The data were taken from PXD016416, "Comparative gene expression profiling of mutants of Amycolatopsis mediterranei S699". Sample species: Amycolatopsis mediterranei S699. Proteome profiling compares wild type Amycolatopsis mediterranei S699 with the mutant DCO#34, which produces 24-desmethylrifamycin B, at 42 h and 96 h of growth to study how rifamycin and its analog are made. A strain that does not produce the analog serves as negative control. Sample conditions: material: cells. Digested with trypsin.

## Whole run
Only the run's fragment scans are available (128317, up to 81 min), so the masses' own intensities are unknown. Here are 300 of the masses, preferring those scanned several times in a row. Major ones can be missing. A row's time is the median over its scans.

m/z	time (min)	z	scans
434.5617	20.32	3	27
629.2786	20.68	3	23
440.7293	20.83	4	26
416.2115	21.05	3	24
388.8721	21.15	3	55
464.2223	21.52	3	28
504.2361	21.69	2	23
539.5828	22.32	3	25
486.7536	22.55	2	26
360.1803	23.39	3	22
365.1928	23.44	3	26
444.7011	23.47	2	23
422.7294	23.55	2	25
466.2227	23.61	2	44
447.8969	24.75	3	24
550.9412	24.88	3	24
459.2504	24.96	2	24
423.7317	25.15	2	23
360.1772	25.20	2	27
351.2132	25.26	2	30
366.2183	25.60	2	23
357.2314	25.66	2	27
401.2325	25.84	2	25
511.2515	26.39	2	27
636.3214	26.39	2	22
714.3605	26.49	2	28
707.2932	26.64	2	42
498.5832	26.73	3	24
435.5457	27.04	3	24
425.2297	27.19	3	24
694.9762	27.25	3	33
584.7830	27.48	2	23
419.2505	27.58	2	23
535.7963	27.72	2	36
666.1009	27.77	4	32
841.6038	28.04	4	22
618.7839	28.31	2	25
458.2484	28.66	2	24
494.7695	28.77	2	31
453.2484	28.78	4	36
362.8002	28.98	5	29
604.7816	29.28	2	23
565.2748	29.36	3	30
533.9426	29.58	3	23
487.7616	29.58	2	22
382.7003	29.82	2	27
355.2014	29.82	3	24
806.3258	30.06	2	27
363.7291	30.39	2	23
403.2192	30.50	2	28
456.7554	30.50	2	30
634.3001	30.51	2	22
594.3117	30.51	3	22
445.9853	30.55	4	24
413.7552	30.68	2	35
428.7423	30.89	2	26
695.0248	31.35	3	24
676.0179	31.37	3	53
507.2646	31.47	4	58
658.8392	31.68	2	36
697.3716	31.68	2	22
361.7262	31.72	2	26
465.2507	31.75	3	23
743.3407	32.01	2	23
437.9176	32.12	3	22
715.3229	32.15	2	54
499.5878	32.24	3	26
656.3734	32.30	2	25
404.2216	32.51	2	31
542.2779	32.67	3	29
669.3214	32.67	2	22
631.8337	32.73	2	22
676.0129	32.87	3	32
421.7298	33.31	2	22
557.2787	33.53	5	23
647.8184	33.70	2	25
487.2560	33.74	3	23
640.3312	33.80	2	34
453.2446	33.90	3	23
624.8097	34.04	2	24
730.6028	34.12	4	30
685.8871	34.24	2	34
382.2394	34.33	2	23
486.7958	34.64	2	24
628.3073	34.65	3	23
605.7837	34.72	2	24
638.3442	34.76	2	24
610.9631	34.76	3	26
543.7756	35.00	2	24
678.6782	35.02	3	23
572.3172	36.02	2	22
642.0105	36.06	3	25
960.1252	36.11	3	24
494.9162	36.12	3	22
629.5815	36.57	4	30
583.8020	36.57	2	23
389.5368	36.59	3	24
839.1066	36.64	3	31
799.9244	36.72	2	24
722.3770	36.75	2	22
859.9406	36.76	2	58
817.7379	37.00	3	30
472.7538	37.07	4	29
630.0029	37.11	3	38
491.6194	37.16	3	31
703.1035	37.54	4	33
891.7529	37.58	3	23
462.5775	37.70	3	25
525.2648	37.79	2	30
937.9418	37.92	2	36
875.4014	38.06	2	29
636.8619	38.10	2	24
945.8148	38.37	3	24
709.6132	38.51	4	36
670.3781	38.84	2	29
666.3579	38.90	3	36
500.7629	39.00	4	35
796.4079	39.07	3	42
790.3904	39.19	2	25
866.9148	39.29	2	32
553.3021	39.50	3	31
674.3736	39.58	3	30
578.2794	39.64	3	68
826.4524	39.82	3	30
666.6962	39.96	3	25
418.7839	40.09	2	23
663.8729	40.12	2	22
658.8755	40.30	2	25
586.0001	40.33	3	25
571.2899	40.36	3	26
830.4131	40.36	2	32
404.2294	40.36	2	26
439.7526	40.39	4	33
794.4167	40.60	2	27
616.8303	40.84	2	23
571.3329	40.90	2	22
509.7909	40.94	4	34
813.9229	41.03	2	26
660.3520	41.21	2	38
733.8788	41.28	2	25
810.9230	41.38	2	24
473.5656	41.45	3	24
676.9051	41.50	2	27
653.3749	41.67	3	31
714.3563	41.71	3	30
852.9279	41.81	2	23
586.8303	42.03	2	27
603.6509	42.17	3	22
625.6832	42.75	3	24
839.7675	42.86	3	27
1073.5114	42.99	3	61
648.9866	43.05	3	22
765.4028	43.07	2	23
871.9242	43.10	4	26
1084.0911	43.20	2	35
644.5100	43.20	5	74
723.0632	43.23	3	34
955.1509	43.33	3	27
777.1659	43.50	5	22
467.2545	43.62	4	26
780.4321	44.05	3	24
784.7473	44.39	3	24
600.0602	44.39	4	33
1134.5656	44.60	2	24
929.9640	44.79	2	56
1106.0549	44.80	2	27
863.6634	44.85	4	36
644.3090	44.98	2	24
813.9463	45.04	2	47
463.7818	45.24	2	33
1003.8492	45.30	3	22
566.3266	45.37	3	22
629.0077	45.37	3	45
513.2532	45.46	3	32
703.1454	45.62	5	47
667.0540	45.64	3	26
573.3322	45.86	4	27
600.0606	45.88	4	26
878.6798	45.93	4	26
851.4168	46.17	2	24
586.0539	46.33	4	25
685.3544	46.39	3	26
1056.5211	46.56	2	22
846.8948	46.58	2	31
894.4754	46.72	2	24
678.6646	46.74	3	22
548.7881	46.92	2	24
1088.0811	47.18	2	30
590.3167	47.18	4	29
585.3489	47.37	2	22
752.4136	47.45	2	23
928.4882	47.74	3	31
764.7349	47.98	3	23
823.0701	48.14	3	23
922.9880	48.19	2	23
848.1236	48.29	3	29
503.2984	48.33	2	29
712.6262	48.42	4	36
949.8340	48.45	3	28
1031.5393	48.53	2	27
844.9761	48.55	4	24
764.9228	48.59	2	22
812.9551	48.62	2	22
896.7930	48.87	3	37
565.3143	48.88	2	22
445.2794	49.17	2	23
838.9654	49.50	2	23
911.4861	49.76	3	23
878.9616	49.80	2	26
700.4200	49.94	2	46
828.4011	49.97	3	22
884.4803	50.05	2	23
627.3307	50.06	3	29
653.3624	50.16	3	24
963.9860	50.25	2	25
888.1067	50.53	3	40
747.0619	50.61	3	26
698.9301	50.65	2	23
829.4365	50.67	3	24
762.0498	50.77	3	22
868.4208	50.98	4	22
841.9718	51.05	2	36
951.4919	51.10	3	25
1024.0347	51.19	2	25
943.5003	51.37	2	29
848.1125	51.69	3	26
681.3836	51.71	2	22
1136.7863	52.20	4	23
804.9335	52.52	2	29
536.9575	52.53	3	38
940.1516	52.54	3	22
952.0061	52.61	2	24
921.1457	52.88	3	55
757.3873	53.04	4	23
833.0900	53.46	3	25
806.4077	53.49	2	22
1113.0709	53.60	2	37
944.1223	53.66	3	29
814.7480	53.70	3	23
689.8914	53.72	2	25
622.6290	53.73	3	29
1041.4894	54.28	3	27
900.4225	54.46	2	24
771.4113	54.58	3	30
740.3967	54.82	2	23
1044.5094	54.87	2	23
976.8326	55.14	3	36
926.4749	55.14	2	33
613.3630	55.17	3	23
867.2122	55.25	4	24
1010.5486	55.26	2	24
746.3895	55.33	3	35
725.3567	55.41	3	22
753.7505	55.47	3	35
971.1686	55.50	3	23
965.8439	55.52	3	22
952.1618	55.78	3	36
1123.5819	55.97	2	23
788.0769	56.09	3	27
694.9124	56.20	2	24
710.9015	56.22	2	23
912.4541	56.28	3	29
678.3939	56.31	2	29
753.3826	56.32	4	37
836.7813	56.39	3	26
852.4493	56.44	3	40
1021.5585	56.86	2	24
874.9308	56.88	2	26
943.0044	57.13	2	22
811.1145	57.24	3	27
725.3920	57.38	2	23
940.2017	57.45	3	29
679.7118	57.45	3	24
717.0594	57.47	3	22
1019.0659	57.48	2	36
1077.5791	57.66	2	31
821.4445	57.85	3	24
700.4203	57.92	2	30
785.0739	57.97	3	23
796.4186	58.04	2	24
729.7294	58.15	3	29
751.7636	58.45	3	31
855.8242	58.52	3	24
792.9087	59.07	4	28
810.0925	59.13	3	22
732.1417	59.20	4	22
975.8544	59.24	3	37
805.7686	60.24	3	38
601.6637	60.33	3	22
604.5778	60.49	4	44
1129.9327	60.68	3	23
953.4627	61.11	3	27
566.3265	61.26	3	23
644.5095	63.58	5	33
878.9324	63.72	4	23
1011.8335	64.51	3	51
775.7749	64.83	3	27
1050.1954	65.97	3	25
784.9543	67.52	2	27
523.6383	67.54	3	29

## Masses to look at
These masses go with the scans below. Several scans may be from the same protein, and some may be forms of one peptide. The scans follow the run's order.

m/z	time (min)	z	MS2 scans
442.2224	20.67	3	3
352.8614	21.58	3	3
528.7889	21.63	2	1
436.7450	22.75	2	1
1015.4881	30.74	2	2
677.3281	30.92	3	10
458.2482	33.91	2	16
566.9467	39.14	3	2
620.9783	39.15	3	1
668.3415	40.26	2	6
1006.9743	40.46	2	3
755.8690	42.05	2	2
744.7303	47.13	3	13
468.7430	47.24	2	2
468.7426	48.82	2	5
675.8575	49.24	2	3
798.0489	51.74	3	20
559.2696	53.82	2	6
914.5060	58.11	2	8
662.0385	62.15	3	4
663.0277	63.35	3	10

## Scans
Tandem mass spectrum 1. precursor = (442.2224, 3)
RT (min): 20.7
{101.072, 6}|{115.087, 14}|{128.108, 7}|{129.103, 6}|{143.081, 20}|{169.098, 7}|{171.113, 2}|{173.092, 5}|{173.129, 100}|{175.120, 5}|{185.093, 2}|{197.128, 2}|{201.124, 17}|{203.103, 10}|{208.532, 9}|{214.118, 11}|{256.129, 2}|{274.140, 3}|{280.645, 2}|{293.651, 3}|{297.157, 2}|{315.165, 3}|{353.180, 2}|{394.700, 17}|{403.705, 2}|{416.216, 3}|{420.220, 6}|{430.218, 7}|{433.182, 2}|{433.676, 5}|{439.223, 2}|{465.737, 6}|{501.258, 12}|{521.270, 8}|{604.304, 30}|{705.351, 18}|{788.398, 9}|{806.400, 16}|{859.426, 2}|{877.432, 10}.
Peak assignments: none
Candidate: no confident match

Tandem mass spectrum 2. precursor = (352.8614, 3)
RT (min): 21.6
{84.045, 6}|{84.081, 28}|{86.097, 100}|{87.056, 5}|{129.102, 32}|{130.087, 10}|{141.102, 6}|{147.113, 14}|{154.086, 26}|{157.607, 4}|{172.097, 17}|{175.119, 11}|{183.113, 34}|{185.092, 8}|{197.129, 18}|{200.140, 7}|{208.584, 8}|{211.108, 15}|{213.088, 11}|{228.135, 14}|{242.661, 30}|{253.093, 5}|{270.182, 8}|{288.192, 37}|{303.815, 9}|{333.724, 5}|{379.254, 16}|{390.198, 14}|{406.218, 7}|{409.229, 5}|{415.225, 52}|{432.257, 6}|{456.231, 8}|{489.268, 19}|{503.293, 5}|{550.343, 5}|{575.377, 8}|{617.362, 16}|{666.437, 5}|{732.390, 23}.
Peak assignments: {"y1 +K": 147.11, "y3 +NE": 390.20, "y4 +V": 489.27, "y5 +K": 617.36, "y6 +D": 732.39, "y7^2 +P": 415.23, "b2 +LN": 228.14, "y1-H2O": 129.10, "y1-NH3": 130.09, "y7-H2O^2": 406.22, "b2-NH3": 211.11, "a2": 200.14, "int(PD-CO)": 185.09, "int(PD)": 213.09, "imm(E-H2O)": 84.05, "imm(K-NH3)": 84.08, "imm(L/I)": 86.10, "imm(N)": 87.06}
Candidate: LNPDKVNEK, 99%
From: Isoprenyl transferase (RAM_33935, A0A9R0P2W9)

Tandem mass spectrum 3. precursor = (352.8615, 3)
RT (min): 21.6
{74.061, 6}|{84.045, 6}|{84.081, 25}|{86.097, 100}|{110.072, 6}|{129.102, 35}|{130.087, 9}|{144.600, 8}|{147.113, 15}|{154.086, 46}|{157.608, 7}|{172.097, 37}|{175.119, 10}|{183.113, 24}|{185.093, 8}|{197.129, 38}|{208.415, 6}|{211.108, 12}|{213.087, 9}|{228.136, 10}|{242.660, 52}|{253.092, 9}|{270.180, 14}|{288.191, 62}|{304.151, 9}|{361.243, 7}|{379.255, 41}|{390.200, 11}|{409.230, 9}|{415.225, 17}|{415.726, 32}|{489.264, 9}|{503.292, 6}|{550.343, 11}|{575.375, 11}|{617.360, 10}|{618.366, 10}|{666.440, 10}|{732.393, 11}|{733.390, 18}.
Same precursor as scan 2 and at about the same time. Recurring here: that scan's b2, y1, y3, y4, y5, y6 and y7^2.
Peak assignments: {"y1 +K": 147.11, "y1^2": 74.06, "y3 +NE": 390.20, "y4 +V": 489.26, "y5 +K": 617.36, "y6 +D": 732.39, "y7^2 +P": 415.23, "b2 +LN": 228.14, "y1-H2O": 129.10, "y1-NH3": 130.09, "b2-NH3": 211.11, "imm(E-H2O)": 84.05, "imm(K-NH3)": 84.08, "imm(L/I)": 86.10}
Candidate: LNPDKVNEK, 99%
From: Isoprenyl transferase (RAM_33935, A0A9R0P2W9)

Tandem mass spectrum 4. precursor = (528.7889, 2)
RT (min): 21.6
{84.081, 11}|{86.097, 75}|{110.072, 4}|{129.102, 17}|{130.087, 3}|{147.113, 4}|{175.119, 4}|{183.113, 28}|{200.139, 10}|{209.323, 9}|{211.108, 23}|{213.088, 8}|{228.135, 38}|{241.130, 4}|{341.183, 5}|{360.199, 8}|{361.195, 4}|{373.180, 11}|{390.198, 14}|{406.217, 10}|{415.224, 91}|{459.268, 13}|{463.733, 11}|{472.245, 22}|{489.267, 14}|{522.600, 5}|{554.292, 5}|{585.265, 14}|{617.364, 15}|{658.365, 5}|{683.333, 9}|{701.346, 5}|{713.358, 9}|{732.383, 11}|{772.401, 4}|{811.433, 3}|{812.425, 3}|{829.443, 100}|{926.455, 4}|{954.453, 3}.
The same neutral mass as scan 3, at another charge and at about the same time. Shared peaks include that scan's b2, y1, y3, y4, y5, y6 and y7^2.
Peak assignments: {"y1 +K": 147.11, "y3 +NE": 390.20, "y4 +V": 489.27, "y5 +K": 617.36, "y6 +D": 732.38, "y7 +P": 829.44, "y7^2": 415.22, "y8^2 +N": 472.25, "b2 +LN": 228.14, "y1-H2O": 129.10, "y1-NH3": 130.09, "y7-H2O": 811.43, "y7-H2O^2": 406.22, "y8-NH3": 926.46, "y8-NH3^2": 463.73, "b2-NH3": 211.11, "a2": 200.14, "int(PD)": 213.09, "int(PDK)": 341.18, "int(PDKVN)": 554.29, "int(PDKVNE)": 683.33, "imm(K-NH3)": 84.08, "imm(L/I)": 86.10}
Candidate: LNPDKVNEK, 99%
From: Isoprenyl transferase (RAM_33935, A0A9R0P2W9)
Further peaks fit a co-eluting peptide: TRDPDKPNQAVANR [z=3] - y1 175.12, y3 360.20, b3 373.18, y4 459.27, b5 585.27, y6 658.37, b6 713.36, y7 772.40

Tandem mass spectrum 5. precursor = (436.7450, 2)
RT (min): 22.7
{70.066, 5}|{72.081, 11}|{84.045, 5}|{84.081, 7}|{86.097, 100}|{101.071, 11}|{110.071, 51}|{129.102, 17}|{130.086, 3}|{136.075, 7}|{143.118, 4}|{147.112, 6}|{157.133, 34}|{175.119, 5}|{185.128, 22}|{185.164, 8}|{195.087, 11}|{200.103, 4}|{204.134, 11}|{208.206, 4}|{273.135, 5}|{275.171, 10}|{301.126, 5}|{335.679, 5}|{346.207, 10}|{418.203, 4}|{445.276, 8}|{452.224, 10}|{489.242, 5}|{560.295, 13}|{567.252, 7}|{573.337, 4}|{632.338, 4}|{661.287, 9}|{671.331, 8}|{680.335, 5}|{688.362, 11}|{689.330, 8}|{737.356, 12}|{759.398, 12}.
Peak assignments: {"y1 +K": 147.11, "y2 +G": 204.13, "y3 +A": 275.17, "y4 +A": 346.21, "y5 +V": 445.28, "y7 +QD": 688.36, "y8 +A": 759.40, "b2 +IA": 185.13, "y1-H2O": 129.10, "y1-NH3": 130.09, "y7-NH3": 671.33, "y7-H2O^2": 335.68, "a2": 157.13, "int(AQ)": 200.10, "imm(V)": 72.08, "imm(Q-NH3)": 84.05, "imm(K-NH3)": 84.08, "imm(L/I)": 86.10, "imm(Q)": 101.07}
Candidate: IAQDVAAGK, 99%
From: Isoprenyl transferase (RAM_33935, A0A9R0P2W9)
Further peaks fit a co-eluting peptide: HGLDNYR [z=2] - y1 175.12, b2 195.09, y3 452.22, y4 567.25, y5 680.34, y6 737.36

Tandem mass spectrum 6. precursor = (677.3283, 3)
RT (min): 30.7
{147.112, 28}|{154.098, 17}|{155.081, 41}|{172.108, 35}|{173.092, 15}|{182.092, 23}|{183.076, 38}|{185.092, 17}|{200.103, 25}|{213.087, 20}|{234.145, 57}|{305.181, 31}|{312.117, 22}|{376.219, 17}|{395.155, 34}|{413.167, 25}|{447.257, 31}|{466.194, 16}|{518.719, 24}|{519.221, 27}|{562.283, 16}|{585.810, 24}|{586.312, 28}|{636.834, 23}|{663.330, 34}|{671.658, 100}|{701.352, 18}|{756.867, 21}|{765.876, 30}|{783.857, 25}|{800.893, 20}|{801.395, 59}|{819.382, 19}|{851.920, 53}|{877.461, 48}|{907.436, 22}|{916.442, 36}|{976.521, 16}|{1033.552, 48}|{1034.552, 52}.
Peak assignments: {"y1 +K": 147.11, "y2 +S": 234.15, "y3 +A": 305.18, "y4 +A": 376.22, "y5 +A": 447.26, "y6 +D": 562.28, "y7 +T": 663.33, "y9 +TL": 877.46, "y10 +V": 976.52, "y11 +G": 1033.55, "y12^2 +H": 585.81, "y16^2": 800.89, "b2 +QA": 200.10, "y15-NH3^2": 756.87, "b2-H2O": 182.09, "b2-NH3": 183.08, "b3-NH3": 312.12, "b4-NH3": 413.17, "b10-H2O^2": 518.72, "b15-NH3^2": 783.86, "a2": 172.11, "parent-NH3^3": 671.66, "int(TA-H2O)": 155.08, "int(TA)": 173.09, "b10-H2O^2 13C": 519.22, "y12^2 13C": 586.31, "y11 13C": 1034.55}
Candidate: QAETAEETHGVTLTDAAASK, 99%
From: Iron-sulfur cluster biosynthesis protein (RAM_11145, A0A9R0U7H7)

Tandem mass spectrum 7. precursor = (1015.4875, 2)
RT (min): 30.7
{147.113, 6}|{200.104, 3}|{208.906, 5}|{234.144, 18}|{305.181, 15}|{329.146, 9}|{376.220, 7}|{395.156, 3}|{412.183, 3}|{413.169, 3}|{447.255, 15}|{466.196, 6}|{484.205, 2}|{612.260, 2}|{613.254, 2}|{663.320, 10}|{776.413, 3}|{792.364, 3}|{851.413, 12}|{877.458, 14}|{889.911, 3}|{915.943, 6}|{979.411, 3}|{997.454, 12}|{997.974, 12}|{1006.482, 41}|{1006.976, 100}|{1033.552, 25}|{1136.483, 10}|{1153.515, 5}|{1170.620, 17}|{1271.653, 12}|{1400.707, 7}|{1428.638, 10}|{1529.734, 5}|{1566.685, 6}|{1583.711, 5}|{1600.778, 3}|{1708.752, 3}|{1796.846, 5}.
The same neutral mass as scan 6, in a different charge state and at about the same time. Shared peaks include scan 6's y1, y2, y3, y4, y5, y7, y9 and y11.
Peak assignments: {"y1 +K": 147.11, "y2 +S": 234.14, "y3 +A": 305.18, "y4 +A": 376.22, "y5 +A": 447.26, "y7 +TD": 663.32, "y8 +L": 776.41, "y9 +T": 877.46, "y11 +GV": 1033.55, "y12 +H": 1170.62, "y13 +T": 1271.65, "y14 +E": 1400.71, "y15 +E": 1529.73, "y16 +A": 1600.78, "y17^2 +T": 851.41, "y18^2 +E": 915.94, "b2 +QA": 200.10, "b3 +E": 329.15, "b11": 1153.52, "b15": 1583.71, "b15^2": 792.36, "b18 +AAA": 1796.85, "b4-H2O": 412.18, "b4-NH3": 413.17, "b5-NH3": 484.21, "b6-H2O": 612.26, "b6-NH3": 613.25, "b9-H2O": 979.41, "b11-NH3": 1136.48, "b15-NH3": 1566.69, "b17-NH3": 1708.75, "b18-H2O^2": 889.91, "parent-H2O^2": 1006.48, "parent-NH3^2": 1006.98}
Candidate: QAETAEETHGVTLTDAAASK, 99%
From: Iron-sulfur cluster biosynthesis protein (RAM_11145, A0A9R0U7H7)

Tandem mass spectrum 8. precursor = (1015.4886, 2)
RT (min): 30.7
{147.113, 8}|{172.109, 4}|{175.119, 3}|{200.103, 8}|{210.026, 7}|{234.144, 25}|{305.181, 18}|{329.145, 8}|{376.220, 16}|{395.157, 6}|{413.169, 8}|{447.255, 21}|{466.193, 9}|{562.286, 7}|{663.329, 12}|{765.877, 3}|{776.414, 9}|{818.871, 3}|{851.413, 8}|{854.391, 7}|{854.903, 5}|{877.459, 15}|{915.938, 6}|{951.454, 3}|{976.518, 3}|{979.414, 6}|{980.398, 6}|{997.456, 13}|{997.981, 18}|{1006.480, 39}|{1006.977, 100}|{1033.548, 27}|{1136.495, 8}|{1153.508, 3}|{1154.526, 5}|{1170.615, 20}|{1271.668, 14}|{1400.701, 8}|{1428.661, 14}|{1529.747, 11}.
The same neutral mass as scan 6, at another charge and at about the same time. Recurring here: scan 6's y3, y4, y5, y6, y7, y9, y10 and y11.
Peak assignments: {"y1 +K": 147.11, "y2 +S": 234.14, "y3 +A": 305.18, "y4 +A": 376.22, "y5 +A": 447.26, "y6 +D": 562.29, "y7 +T": 663.33, "y8 +L": 776.41, "y9 +T": 877.46, "y10 +V": 976.52, "y11 +G": 1033.55, "y12 +H": 1170.62, "y13 +T": 1271.67, "y14 +E": 1400.70, "y15 +E": 1529.75, "y17^2 +TA": 851.41, "y18^2 +E": 915.94, "y19^2 +A": 951.45, "b2 +QA": 200.10, "b3 +E": 329.15, "b11": 1153.51, "b4-NH3": 413.17, "b9-H2O": 979.41, "b9-NH3": 980.40, "b11-NH3": 1136.50, "b16-H2O^2": 818.87, "b17-H2O^2": 854.39, "a2": 172.11, "parent-H2O^2": 1006.48, "parent-NH3^2": 1006.98}
Candidate: QAETAEETHGVTLTDAAASK, 99%
From: Iron-sulfur cluster biosynthesis protein (RAM_11145, A0A9R0U7H7)

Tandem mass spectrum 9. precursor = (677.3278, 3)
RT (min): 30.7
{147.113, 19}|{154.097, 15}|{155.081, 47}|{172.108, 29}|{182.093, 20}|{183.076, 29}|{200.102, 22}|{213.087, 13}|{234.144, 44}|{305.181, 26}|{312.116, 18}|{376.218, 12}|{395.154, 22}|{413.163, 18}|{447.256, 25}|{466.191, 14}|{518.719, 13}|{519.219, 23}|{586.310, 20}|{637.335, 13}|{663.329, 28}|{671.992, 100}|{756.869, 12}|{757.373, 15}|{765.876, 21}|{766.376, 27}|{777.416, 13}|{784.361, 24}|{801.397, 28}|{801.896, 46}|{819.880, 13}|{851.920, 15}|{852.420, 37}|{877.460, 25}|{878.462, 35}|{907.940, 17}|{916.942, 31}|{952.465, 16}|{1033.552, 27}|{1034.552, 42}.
The same neutral mass as scan 8, at another charge and at about the same time. The peaks in common include that scan's y1, y2, y3, y4, y5, y7, y9 and y11.
Peak assignments: {"y1 +K": 147.11, "y2 +S": 234.14, "y3 +A": 305.18, "y4 +A": 376.22, "y5 +A": 447.26, "y7 +TD": 663.33, "y9 +TL": 877.46, "y11 +GV": 1033.55, "b2 +QA": 200.10, "b2-H2O": 182.09, "b2-NH3": 183.08, "b3-NH3": 312.12, "b4-NH3": 413.16, "b10-H2O^2": 518.72, "a2": 172.11}
Candidate: QAETAEETHGVTLTDAAASK, 90%
From: Iron-sulfur cluster biosynthesis protein (RAM_11145, A0A9R0U7H7)

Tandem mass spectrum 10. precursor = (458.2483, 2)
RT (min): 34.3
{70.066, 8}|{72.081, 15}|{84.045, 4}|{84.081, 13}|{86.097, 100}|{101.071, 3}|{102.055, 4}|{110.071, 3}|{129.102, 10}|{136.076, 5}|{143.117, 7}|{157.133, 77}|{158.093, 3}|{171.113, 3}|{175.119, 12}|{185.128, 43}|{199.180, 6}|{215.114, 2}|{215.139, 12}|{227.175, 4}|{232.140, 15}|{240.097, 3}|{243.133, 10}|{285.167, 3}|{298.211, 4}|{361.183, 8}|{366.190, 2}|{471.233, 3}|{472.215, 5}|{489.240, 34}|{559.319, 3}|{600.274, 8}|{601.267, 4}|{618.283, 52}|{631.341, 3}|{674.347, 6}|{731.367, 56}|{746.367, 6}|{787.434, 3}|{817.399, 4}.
Peak assignments: {"y1 +R": 175.12, "y2 +G": 232.14, "y3 +E": 361.18, "y4 +Q": 489.24, "y5 +E": 618.28, "y6 +L": 731.37, "y6^2": 366.19, "b2 +AL": 185.13, "b3 +L": 298.21, "y1-NH3": 158.09, "y2-NH3": 215.11, "y4-H2O": 471.23, "y4-NH3": 472.22, "y5-H2O": 600.27, "a2": 157.13, "int(LL-CO)": 199.18, "int(LE-CO)": 215.14, "int(LL)": 227.18, "int(LE)": 243.13, "imm(E-H2O)": 84.05, "imm(L/I)": 86.10, "imm(Q)": 101.07, "imm(E)": 102.06}
Candidate: ALLEQEGR, 99%
From: Iron-sulfur cluster biosynthesis protein (RAM_11145, A0A9R0U7H7)

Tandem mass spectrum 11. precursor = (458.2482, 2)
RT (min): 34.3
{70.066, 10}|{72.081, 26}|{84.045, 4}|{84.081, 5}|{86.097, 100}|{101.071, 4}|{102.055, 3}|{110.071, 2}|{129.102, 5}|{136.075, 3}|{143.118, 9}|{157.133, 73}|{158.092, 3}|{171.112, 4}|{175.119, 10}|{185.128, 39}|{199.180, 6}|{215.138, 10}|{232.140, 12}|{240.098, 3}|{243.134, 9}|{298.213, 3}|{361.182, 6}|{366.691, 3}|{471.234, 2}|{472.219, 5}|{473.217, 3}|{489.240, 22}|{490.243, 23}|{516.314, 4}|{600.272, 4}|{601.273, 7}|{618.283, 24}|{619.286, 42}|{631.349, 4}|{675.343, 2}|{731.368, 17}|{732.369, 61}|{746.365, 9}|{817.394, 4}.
The same precursor as scan 10 and at about the same time. Recurring here: scan 10's b2, b3, y1, y2, y3, y4, y5 and y6.
Peak assignments: {"y1 +R": 175.12, "y2 +G": 232.14, "y3 +E": 361.18, "y4 +Q": 489.24, "y5 +E": 618.28, "y6 +L": 731.37, "b2 +AL": 185.13, "b3 +L": 298.21, "y1-NH3": 158.09, "y4-H2O": 471.23, "y4-NH3": 472.22, "y5-H2O": 600.27, "a2": 157.13, "int(LE-CO)": 215.14, "int(LE)": 243.13, "imm(E-H2O)": 84.05, "imm(L/I)": 86.10, "imm(Q)": 101.07, "imm(E)": 102.06}
Candidate: ALLEQEGR, 99%
From: Iron-sulfur cluster biosynthesis protein (RAM_11145, A0A9R0U7H7)

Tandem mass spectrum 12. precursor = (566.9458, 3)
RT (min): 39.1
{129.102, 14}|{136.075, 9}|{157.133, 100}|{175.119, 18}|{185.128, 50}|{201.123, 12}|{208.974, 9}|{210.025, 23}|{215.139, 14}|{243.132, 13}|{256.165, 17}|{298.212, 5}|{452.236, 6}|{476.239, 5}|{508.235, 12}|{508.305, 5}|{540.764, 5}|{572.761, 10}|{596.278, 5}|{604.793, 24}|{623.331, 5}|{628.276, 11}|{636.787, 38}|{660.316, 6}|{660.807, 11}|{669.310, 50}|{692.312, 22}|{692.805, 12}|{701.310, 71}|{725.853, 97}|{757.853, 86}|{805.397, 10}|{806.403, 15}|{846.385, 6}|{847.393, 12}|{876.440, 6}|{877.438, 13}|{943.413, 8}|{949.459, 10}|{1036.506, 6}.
Relative to scan 10, this peptide measures about 783.33 Da heavier. Recurring here: scan 10's b2, b3 and y1. Moved by the same mass, divided by the ion's charge: scan 10's y6^2 to 757.85 (y12^2 here).
Peak assignments: {"y1 +R": 175.12, "y8^2": 508.24, "y9^2 +E": 572.76, "y10^2 +Q": 636.79, "y11^2 +E": 701.31, "y12^2 +L": 757.85, "b2 +AL": 185.13, "b3 +L": 298.21, "y5-H2O": 669.31, "y8-CH4SO^2": 476.24, "y9-CH4SO^2": 540.76, "y10-CH4SO^2": 604.79, "y10-NH3^2": 628.28, "y11-H2O^2": 692.31, "y12-CH4SO^2": 725.85, "a2": 157.13, "int(LE-CO)": 215.14, "int(LE)": 243.13}
Candidate: ALLEQEGRDDM[+15.9949]HLR, 90%
From: Iron-sulfur cluster biosynthesis protein (RAM_11145, A0A9R0U7H7)

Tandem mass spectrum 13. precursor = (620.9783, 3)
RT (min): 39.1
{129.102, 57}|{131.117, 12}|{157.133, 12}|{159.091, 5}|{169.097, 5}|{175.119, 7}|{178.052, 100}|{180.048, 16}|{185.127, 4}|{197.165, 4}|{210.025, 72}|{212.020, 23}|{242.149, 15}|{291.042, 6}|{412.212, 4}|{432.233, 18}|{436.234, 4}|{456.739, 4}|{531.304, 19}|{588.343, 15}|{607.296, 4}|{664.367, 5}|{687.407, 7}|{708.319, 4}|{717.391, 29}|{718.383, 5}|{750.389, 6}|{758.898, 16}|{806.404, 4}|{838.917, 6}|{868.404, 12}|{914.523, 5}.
Peak assignments: none
Candidate: unidentified

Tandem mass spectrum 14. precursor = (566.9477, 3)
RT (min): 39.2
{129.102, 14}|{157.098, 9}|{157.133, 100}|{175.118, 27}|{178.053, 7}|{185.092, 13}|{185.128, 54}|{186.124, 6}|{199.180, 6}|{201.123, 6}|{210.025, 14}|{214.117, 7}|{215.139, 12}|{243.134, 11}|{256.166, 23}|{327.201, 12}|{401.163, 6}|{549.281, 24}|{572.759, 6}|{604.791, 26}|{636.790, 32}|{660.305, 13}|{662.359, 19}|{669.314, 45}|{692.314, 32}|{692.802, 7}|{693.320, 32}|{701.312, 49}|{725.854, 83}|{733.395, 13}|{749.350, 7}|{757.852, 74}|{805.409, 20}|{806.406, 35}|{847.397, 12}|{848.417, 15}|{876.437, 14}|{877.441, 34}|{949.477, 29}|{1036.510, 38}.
Same precursor as scan 12 and at about the same time. Recurring here: that scan's b2, y1, y9^2, y10^2, y11^2 and y12^2.
Peak assignments: {"y1 +R": 175.12, "y9^2": 572.76, "y10^2 +Q": 636.79, "y11^2 +E": 701.31, "y12^2 +L": 757.85, "b2 +AL": 185.13, "y5-H2O": 669.31, "y10-CH4SO^2": 604.79, "y11-NH3^2": 692.80, "y12-CH4SO^2": 725.85, "a2": 157.13, "int(LE-CO)": 215.14, "int(LE)": 243.13}
Candidate: ALLEQEGRDDM[+15.9949]HLR, 90%
From: Iron-sulfur cluster biosynthesis protein (RAM_11145, A0A9R0U7H7)

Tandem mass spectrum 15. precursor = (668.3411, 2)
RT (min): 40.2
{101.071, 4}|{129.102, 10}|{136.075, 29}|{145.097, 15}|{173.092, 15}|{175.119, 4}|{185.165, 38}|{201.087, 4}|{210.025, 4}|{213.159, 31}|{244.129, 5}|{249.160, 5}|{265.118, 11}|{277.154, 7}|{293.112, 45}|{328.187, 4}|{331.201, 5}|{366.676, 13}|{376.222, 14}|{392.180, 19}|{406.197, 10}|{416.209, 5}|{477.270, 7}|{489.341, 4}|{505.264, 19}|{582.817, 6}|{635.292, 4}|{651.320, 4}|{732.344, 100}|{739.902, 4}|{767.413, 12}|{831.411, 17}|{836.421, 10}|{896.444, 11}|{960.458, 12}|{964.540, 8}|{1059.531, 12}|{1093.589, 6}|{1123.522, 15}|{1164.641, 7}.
Peak assignments: {"y1 +R": 175.12, "y6": 635.29, "y7 +P": 732.34, "y7^2": 366.68, "y8 +V": 831.41, "y8^2": 416.21, "y9 +E": 960.46, "y10 +Y": 1123.52, "b2 +VL": 213.16, "b3 +Y": 376.22, "b4 +E": 505.26, "y8-CH4SO": 767.41, "a2": 185.17, "a4": 477.27, "int(LY-CO)": 249.16, "int(YE-CO)": 265.12, "int(LY)": 277.15, "int(YE)": 293.11, "int(YEV)": 392.18, "int(LYE)": 406.20, "imm(Q)": 101.07, "imm(Y)": 136.08}
Candidate: VLYEVPAM[+15.9949]QGGR, 99%
From: Peptidase M48 domain-containing protein (RAM_16055, A0A9R0U8F4)

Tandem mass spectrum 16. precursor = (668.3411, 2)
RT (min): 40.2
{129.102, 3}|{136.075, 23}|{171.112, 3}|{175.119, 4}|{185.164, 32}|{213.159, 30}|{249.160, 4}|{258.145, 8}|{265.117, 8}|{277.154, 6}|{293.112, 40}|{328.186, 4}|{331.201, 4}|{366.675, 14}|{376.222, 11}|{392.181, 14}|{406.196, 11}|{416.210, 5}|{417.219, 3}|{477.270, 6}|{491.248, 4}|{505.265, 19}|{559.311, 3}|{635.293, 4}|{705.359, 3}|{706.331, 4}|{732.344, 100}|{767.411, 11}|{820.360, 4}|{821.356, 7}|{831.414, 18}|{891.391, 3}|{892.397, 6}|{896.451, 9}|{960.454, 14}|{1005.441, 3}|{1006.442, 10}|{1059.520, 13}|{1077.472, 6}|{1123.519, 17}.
Same precursor as scan 15 and at about the same time. The peaks in common include scan 15's y1, y6, y7, y7^2, y8, y8^2, y9 and y10.
Peak assignments: {"y1 +R": 175.12, "y4 +QGG": 417.22, "y6 +AM[+15.9949]": 635.29, "y7 +P": 732.34, "y7^2": 366.68, "y8 +V": 831.41, "y8^2": 416.21, "y9 +E": 960.45, "y10 +Y": 1123.52, "b2 +VL": 213.16, "b3 +Y": 376.22, "b4 +E": 505.27, "y8-CH4SO": 767.41, "y9-CH4SO": 896.45, "y10-CH4SO": 1059.52, "a2": 185.16, "a4": 477.27, "int(LY-CO)": 249.16, "int(YE-CO)": 265.12, "int(LY)": 277.15, "int(YE)": 293.11, "int(YEV)": 392.18, "int(LYE)": 406.20, "imm(Y)": 136.08}
Candidate: VLYEVPAM[+15.9949]QGGR, 99%
From: Peptidase M48 domain-containing protein (RAM_16055, A0A9R0U8F4)

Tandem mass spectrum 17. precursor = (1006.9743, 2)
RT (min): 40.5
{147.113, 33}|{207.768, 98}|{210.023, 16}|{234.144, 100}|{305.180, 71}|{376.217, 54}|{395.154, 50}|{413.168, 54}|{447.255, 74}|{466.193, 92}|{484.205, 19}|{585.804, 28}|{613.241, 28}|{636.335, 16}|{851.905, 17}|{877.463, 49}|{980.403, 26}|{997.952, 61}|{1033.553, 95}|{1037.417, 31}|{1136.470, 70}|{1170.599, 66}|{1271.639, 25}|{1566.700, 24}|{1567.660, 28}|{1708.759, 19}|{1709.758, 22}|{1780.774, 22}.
Against scan 7, this peptide measures about 17.03 Da lighter. Recurring here: scan 7's y2, y3, y4, y5, y9, y11, y12 and y13. Moved by the same mass: that scan's b11 to 1136.47, b15 to 1566.70.
Peak assignments: {"y1 +K": 147.11, "y2 +S": 234.14, "y3 +A": 305.18, "y4 +A": 376.22, "y5 +A": 447.26, "y9": 877.46, "y11 +GV": 1033.55, "y12 +H": 1170.60, "y12^2": 585.80, "y13 +T": 1271.64, "y13^2": 636.34, "b4": 413.17, "b5 +A": 484.21, "b6 +E": 613.24, "b9 +ETH": 980.40, "b10 +G": 1037.42, "b11 +V": 1136.47, "b15": 1566.70, "b17 +AA": 1708.76, "b4-H2O": 395.15, "b5-H2O": 466.19, "parent-H2O^2": 997.95, "b17 13C": 1709.76}
Candidate: [-17.0265]-QAETAEETHGVTLTDAAASK, 99%
From: Iron-sulfur cluster biosynthesis protein (RAM_11145, A0A9R0U7H7)

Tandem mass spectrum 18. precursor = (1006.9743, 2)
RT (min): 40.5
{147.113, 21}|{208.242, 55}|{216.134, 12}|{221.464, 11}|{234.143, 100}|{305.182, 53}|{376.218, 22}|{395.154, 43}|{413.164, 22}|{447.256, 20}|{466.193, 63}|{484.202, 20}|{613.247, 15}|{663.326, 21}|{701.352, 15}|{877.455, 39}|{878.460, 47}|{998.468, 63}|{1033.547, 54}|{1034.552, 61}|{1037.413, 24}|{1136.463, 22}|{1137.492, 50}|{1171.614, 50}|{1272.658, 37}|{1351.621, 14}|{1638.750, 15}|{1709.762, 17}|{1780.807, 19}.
The same precursor as scan 17 and at about the same time. The peaks in common include scan 17's b11, y1, y2, y3, y4, y5, y9 and y11.
Peak assignments: {"y1 +K": 147.11, "y2 +S": 234.14, "y3 +A": 305.18, "y4 +A": 376.22, "y5 +A": 447.26, "y7 +TD": 663.33, "y9 +TL": 877.46, "y11 +GV": 1033.55, "b4": 413.16, "b5 +A": 484.20, "b6 +E": 613.25, "b10": 1037.41, "b11 +V": 1136.46, "y2-H2O": 216.13, "b4-H2O": 395.15, "b5-H2O": 466.19, "parent-NH3^2": 998.47, "y11 13C": 1034.55}
Candidate: [-17.0265]-QAETAEETHGVTLTDAAASK, 99%
From: Iron-sulfur cluster biosynthesis protein (RAM_11145, A0A9R0U7H7)

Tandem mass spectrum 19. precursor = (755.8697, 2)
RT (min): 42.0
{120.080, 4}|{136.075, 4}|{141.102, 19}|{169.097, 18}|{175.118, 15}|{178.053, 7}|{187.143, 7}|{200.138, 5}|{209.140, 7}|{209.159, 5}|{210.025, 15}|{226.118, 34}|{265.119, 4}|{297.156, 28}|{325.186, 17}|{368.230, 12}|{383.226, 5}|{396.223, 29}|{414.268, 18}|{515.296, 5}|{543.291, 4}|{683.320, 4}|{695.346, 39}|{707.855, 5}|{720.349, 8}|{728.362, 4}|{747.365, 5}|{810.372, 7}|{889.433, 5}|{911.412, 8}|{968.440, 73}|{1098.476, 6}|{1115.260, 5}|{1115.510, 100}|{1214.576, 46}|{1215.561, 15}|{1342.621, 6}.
Peak assignments: {"y1 +R": 175.12, "y6": 695.35, "y7 +D": 810.37, "y8 +T": 911.41, "y9 +G": 968.44, "y10 +F": 1115.51, "y11 +V": 1214.58, "y13^2 +PQ": 720.35, "b2 +AP": 169.10, "b3 +Q": 297.16, "b4 +V": 396.22, "b5 +F": 543.29, "y10-NH3": 1098.48, "a2": 141.10, "a4": 368.23, "a5": 515.30, "int(PQ)": 226.12, "int(YT)": 265.12, "int(PQV)": 325.19, "imm(F)": 120.08, "imm(Y)": 136.08}
Candidate: APQVFGTDGQYTAR, 99%
From: Peptidase M48 domain-containing protein (RAM_16055, A0A9R0U8F4)

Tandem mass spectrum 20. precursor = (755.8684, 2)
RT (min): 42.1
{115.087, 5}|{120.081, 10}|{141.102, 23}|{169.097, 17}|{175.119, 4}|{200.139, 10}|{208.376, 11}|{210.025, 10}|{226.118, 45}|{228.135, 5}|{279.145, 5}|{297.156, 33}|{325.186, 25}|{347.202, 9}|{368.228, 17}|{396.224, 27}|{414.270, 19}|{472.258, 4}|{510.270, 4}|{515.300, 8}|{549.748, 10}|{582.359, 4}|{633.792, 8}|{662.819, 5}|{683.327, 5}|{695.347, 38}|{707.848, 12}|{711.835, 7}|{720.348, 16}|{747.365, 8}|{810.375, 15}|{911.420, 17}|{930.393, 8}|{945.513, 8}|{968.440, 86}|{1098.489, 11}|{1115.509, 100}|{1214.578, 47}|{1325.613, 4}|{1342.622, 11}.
The same precursor as scan 19 and at about the same time. Recurring here: that scan's y1, y6, y7, y8, y9, y10, y11 and y13^2.
Peak assignments: {"y1 +R": 175.12, "y3 +TA": 347.20, "y4 +Y": 510.27, "y6 +GQ": 695.35, "y7 +D": 810.38, "y8 +T": 911.42, "y9 +G": 968.44, "y10 +F": 1115.51, "y11 +V": 1214.58, "y13^2 +PQ": 720.35, "b2 +AP": 169.10, "b3 +Q": 297.16, "b4 +V": 396.22, "y10-NH3": 1098.49, "y10-NH3^2": 549.75, "y12-NH3": 1325.61, "y12-H2O^2": 662.82, "y13-NH3^2": 711.84, "b3-H2O": 279.15, "a2": 141.10, "a4": 368.23, "int(QV-CO)": 200.14, "int(PQ)": 226.12, "int(QV)": 228.14, "int(PQV)": 325.19, "int(PQVF)": 472.26, "imm(F)": 120.08}
Candidate: APQVFGTDGQYTAR, 99%
From: Peptidase M48 domain-containing protein (RAM_16055, A0A9R0U8F4)

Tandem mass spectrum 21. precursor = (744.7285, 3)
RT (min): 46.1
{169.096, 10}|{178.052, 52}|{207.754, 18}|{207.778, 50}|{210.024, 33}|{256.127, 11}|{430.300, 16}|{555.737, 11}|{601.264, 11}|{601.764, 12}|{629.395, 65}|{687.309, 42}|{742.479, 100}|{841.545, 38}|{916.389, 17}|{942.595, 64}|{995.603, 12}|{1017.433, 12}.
Peak assignments: none
Candidate: unknown

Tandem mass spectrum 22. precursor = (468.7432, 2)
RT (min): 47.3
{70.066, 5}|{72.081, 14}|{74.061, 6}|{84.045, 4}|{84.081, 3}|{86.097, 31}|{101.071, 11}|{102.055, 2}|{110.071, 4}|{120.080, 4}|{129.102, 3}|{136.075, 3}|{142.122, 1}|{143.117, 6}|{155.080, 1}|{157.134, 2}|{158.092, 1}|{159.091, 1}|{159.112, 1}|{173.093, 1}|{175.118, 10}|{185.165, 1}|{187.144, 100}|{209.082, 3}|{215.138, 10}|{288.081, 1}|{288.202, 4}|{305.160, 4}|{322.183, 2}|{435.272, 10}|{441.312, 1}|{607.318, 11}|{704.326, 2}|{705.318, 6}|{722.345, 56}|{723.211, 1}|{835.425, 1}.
Peak assignments: {"y1 +R": 175.12, "y2 +F": 322.18, "y3 +L": 435.27, "y5 +GD": 607.32, "y6 +D": 722.35, "y7 +L": 835.43, "b2 +TL": 215.14, "y1-NH3": 158.09, "y2-NH3": 305.16, "y6-H2O": 704.33, "y6-NH3": 705.32, "a1": 74.06, "a2": 187.14, "int(DGD)": 288.08, "imm(L/I)": 86.10, "imm(F)": 120.08}
Candidate: TLDGDLFR, 99%
From: Iron-sulfur cluster biosynthesis protein (RAM_11145, A0A9R0U7H7)

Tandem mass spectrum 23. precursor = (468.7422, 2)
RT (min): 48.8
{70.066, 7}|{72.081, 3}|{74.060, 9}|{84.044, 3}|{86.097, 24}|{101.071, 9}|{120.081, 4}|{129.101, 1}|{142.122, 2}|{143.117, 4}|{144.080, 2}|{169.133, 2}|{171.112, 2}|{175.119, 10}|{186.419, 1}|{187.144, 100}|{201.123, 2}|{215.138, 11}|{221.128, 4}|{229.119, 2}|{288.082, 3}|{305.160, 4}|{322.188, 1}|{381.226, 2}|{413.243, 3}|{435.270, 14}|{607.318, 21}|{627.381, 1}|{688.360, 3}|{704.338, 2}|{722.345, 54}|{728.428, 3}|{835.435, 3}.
The same precursor as scan 22. Recurring here: that scan's b2, y1, y2, y3, y5, y6 and y7.
Peak assignments: {"y1 +R": 175.12, "y2 +F": 322.19, "y3 +L": 435.27, "y5 +GD": 607.32, "y6 +D": 722.35, "y7 +L": 835.44, "b2 +TL": 215.14, "y2-NH3": 305.16, "y6-H2O": 704.34, "a1": 74.06, "a2": 187.14, "int(LD-CO)": 201.12, "int(LD)": 229.12, "int(DGD)": 288.08, "imm(L/I)": 86.10, "imm(F)": 120.08}
Candidate: TLDGDLFR, 99%
From: Iron-sulfur cluster biosynthesis protein (RAM_11145, A0A9R0U7H7)

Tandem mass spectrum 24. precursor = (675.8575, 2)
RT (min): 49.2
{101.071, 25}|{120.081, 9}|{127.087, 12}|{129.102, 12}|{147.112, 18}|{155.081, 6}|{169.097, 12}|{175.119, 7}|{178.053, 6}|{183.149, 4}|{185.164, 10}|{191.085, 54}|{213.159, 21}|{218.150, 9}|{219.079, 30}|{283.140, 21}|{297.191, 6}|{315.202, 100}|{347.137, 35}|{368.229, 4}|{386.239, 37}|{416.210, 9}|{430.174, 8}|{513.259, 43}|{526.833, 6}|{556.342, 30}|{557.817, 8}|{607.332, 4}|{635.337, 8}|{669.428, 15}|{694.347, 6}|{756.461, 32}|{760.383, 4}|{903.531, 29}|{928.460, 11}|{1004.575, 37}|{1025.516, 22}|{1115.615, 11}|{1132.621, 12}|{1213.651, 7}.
Peak assignments: {"y1 +K": 147.11, "y2 +A": 218.15, "y3 +P": 315.20, "y4 +A": 386.24, "y6 +GL": 556.34, "y7 +L": 669.43, "y8 +S": 756.46, "y9 +F": 903.53, "y10 +T": 1004.58, "b2 +M[+15.9949]A": 219.08, "b3 +Q": 347.14, "y1-H2O": 129.10, "y3-H2O": 297.19, "y4-H2O": 368.23, "y11-NH3": 1115.62, "y11-H2O^2": 557.82, "b2-CH4SO": 155.08, "b3-CH4SO": 283.14, "b4-H2O": 430.17, "a2": 191.09, "int(AP)": 169.10, "imm(Q)": 101.07, "imm(F)": 120.08}
Candidate: M[+15.9949]AQTFSLGLAPAK, 99%
From: Peptidase M48 domain-containing protein (RAM_16055, A0A9R0U8F4)

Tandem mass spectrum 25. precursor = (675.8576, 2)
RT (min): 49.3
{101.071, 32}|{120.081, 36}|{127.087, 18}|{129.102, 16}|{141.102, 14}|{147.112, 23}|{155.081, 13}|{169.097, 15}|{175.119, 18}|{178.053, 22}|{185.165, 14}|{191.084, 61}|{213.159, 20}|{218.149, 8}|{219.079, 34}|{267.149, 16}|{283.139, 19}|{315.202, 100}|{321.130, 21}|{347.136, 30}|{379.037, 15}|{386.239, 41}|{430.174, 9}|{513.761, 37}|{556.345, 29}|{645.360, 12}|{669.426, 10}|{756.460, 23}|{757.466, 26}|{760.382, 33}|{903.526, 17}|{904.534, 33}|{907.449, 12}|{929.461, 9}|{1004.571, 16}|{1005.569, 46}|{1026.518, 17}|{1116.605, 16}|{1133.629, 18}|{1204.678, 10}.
The same precursor as scan 24 and at about the same time. The peaks in common include scan 24's y2, y3, y4, y6, y7, y8, y9 and y10.
Peak assignments: {"y1 +K": 147.11, "y2 +A": 218.15, "y3 +P": 315.20, "y4 +A": 386.24, "y6 +GL": 556.35, "y7 +L": 669.43, "y8 +S": 756.46, "y9 +F": 903.53, "y10 +T": 1004.57, "b2 +M[+15.9949]A": 219.08, "b3 +Q": 347.14, "y1-H2O": 129.10, "b2-CH4SO": 155.08, "b3-CH4SO": 283.14, "b4-H2O": 430.17, "a2": 191.08, "int(AP-CO)": 141.10, "int(AP)": 169.10, "imm(Q)": 101.07, "imm(F)": 120.08}
Candidate: M[+15.9949]AQTFSLGLAPAK, 99%
From: Peptidase M48 domain-containing protein (RAM_16055, A0A9R0U8F4)

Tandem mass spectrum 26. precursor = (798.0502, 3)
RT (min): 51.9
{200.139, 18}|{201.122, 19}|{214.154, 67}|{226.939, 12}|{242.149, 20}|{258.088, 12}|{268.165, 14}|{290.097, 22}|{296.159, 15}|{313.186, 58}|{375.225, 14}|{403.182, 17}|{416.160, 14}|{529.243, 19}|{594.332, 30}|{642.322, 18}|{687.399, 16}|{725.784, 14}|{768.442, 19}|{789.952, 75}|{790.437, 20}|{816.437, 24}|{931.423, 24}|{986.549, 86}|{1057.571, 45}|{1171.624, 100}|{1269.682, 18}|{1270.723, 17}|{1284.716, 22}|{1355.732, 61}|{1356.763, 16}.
Peak assignments: none
Candidate: unknown
Seems to contain ions of: QIAINAGLEGGVVVEK [z=2] - b2 242.15, b3 313.19, y3 375.23, y7 687.40, y10 986.55, y12 1171.62, y13 1284.72

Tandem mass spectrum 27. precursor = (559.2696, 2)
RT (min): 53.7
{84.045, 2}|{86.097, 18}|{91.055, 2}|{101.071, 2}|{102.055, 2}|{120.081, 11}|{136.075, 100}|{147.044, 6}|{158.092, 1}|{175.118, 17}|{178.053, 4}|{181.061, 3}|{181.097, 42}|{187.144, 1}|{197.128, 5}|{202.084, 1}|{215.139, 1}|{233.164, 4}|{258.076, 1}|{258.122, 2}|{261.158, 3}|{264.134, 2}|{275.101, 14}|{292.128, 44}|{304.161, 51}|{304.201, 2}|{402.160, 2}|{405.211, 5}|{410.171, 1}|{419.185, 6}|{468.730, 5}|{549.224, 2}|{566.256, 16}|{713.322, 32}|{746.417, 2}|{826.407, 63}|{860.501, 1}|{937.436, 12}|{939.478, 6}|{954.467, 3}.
Peak assignments: {"y1 +R": 175.12, "y2 +E": 304.16, "y3 +D": 419.19, "y4 +F": 566.26, "y5 +F": 713.32, "y6 +L": 826.41, "y7 +Q": 954.47, "b2 +YQ": 292.13, "b3 +L": 405.21, "y1-NH3": 158.09, "y3-NH3": 402.16, "y4-NH3": 549.22, "y7-NH3": 937.44, "y7-H2O^2": 468.73, "b2-NH3": 275.10, "a2": 264.13, "int(LF-CO)": 233.16, "int(LF)": 261.16, "int(FFD)": 410.17, "imm(E-H2O)": 84.05, "imm(L/I)": 86.10, "imm(Q)": 101.07, "imm(E)": 102.06, "imm(F)": 120.08, "imm(Y)": 136.08}
Candidate: YQLFFDER, 99%
From: Iron-sulfur cluster biosynthesis protein (RAM_11145, A0A9R0U7H7)

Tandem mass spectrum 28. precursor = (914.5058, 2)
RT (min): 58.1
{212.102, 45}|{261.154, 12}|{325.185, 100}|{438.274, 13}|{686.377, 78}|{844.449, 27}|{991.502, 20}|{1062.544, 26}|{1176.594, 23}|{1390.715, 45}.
Peak assignments: {"y3 +GGK": 261.15, "y8": 686.38, "y10 +SA": 844.45, "y11 +F": 991.50, "y12 +A": 1062.54, "y13 +N": 1176.59, "y15 +TL": 1390.72, "b2 +NP": 212.10, "b3 +L": 325.19, "b4 +I": 438.27}
Candidate: NPLITLNAFSAPAGSLGGK, 99%
From: Peptidase M48 domain-containing protein (RAM_16055, A0A9R0U8F4)

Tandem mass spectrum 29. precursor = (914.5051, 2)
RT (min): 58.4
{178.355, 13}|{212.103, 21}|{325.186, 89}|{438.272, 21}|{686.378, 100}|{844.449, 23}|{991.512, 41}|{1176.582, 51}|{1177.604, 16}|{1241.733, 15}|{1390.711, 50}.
The same precursor as scan 28 and at about the same time. The peaks in common include that scan's b2, b3, b4, y8, y10, y11, y13 and y15.
Peak assignments: {"y8": 686.38, "y10 +SA": 844.45, "y11 +F": 991.51, "y13 +NA": 1176.58, "y15 +TL": 1390.71, "b2 +NP": 212.10, "b3 +L": 325.19, "b4 +I": 438.27}
Candidate: NPLITLNAFSAPAGSLGGK, 90%
From: Peptidase M48 domain-containing protein (RAM_16055, A0A9R0U8F4)

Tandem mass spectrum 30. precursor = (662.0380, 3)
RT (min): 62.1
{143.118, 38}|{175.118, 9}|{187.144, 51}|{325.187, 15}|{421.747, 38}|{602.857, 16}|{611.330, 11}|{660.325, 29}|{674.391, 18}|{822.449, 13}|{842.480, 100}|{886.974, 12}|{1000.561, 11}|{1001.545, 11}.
Compared with scan 28, the neutral mass is about 156.10 Da heavier. Recurring here: that scan's b3. Shifted by that mass: scan 28's y8 to 842.48 (y9 here), y10 to 1000.56 (y11 here).
Peak assignments: {"y1 +R": 175.12, "y7": 674.39, "y9 +PA": 842.48, "y9^2": 421.75, "y11 +SA": 1000.56, "b3 +NPL": 325.19}
Candidate: NPLITLNAFSAPAGSLGGKR, 90%
From: Peptidase M48 domain-containing protein (RAM_16055, A0A9R0U8F4)

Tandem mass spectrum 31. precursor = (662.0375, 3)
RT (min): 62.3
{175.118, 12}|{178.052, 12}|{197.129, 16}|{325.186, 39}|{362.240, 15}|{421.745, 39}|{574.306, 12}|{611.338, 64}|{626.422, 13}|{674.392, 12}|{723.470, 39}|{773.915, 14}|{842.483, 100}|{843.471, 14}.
Same precursor as scan 30 and at about the same time. Recurring here: that scan's b3, y1, y7, y9 and y9^2.
Peak assignments: {"y1 +R": 175.12, "y7": 674.39, "y9 +PA": 842.48, "y9^2": 421.75, "y16^2": 773.92, "b3 +NPL": 325.19}
Candidate: NPLITLNAFSAPAGSLGGKR, 90%
From: Peptidase M48 domain-containing protein (RAM_16055, A0A9R0U8F4)

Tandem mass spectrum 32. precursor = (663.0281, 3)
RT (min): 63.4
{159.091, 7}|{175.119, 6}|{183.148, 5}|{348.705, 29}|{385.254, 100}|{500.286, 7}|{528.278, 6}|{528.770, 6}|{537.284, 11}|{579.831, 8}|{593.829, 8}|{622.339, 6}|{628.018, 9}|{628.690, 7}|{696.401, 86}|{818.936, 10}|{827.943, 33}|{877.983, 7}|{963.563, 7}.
Peak assignments: none
Candidate: no reliable match

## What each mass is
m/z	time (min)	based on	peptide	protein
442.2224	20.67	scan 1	not assigned	-
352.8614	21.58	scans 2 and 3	LNPDKVNEK	Isoprenyl transferase (A0A9R0P2W9)
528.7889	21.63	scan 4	LNPDKVNEK	Isoprenyl transferase (A0A9R0P2W9)
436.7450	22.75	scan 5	IAQDVAAGK	Isoprenyl transferase (A0A9R0P2W9)
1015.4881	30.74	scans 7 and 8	QAETAEETHGVTLTDAAASK	Iron-sulfur cluster biosynthesis protein (A0A9R0U7H7)
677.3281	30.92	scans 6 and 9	QAETAEETHGVTLTDAAASK	Iron-sulfur cluster biosynthesis protein (A0A9R0U7H7)
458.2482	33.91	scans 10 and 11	ALLEQEGR	Iron-sulfur cluster biosynthesis protein (A0A9R0U7H7)
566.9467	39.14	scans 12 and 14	ALLEQEGRDDM[+15.9949]HLR	Iron-sulfur cluster biosynthesis protein (A0A9R0U7H7)
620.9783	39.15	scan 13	not assigned	-
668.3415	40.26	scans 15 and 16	VLYEVPAM[+15.9949]QGGR	Peptidase M48 domain-containing protein (A0A9R0U8F4)
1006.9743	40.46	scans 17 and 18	[-17.0265]-QAETAEETHGVTLTDAAASK	Iron-sulfur cluster biosynthesis protein (A0A9R0U7H7)
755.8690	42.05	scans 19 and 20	APQVFGTDGQYTAR	Peptidase M48 domain-containing protein (A0A9R0U8F4)
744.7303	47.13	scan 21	not assigned	-
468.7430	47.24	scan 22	TLDGDLFR	Iron-sulfur cluster biosynthesis protein (A0A9R0U7H7)
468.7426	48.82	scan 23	TLDGDLFR	Iron-sulfur cluster biosynthesis protein (A0A9R0U7H7)
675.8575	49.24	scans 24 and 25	M[+15.9949]AQTFSLGLAPAK	Peptidase M48 domain-containing protein (A0A9R0U8F4)
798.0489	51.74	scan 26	not assigned	-
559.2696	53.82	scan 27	YQLFFDER	Iron-sulfur cluster biosynthesis protein (A0A9R0U7H7)
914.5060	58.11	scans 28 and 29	NPLITLNAFSAPAGSLGGK	Peptidase M48 domain-containing protein (A0A9R0U8F4)
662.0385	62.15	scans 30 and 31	NPLITLNAFSAPAGSLGGKR	Peptidase M48 domain-containing protein (A0A9R0U8F4)
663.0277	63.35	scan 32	not assigned	-

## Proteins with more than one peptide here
- Scans 2, 3, 4 and 5: 2 peptides of Isoprenyl transferase (RAM_33935, A0A9R0P2W9). These scans cover residues 176-193 of its 271 residues.
- Scans 6, 7, 8, 9, 10, 11, 12, 14, 17, 18, 22, 23 and 27: 5 peptides of Iron-sulfur cluster biosynthesis protein (RAM_11145, A0A9R0U7H7). These scans cover residues 11-30, 33-46 and 59-74 of its 125 residues.
- Scans 15, 16, 19, 20, 24, 25, 28, 29, 30 and 31: 5 peptides of Peptidase M48 domain-containing protein (RAM_16055, A0A9R0U8F4). These scans cover residues 131-144, 179-191 and 202-233 of its 382 residues.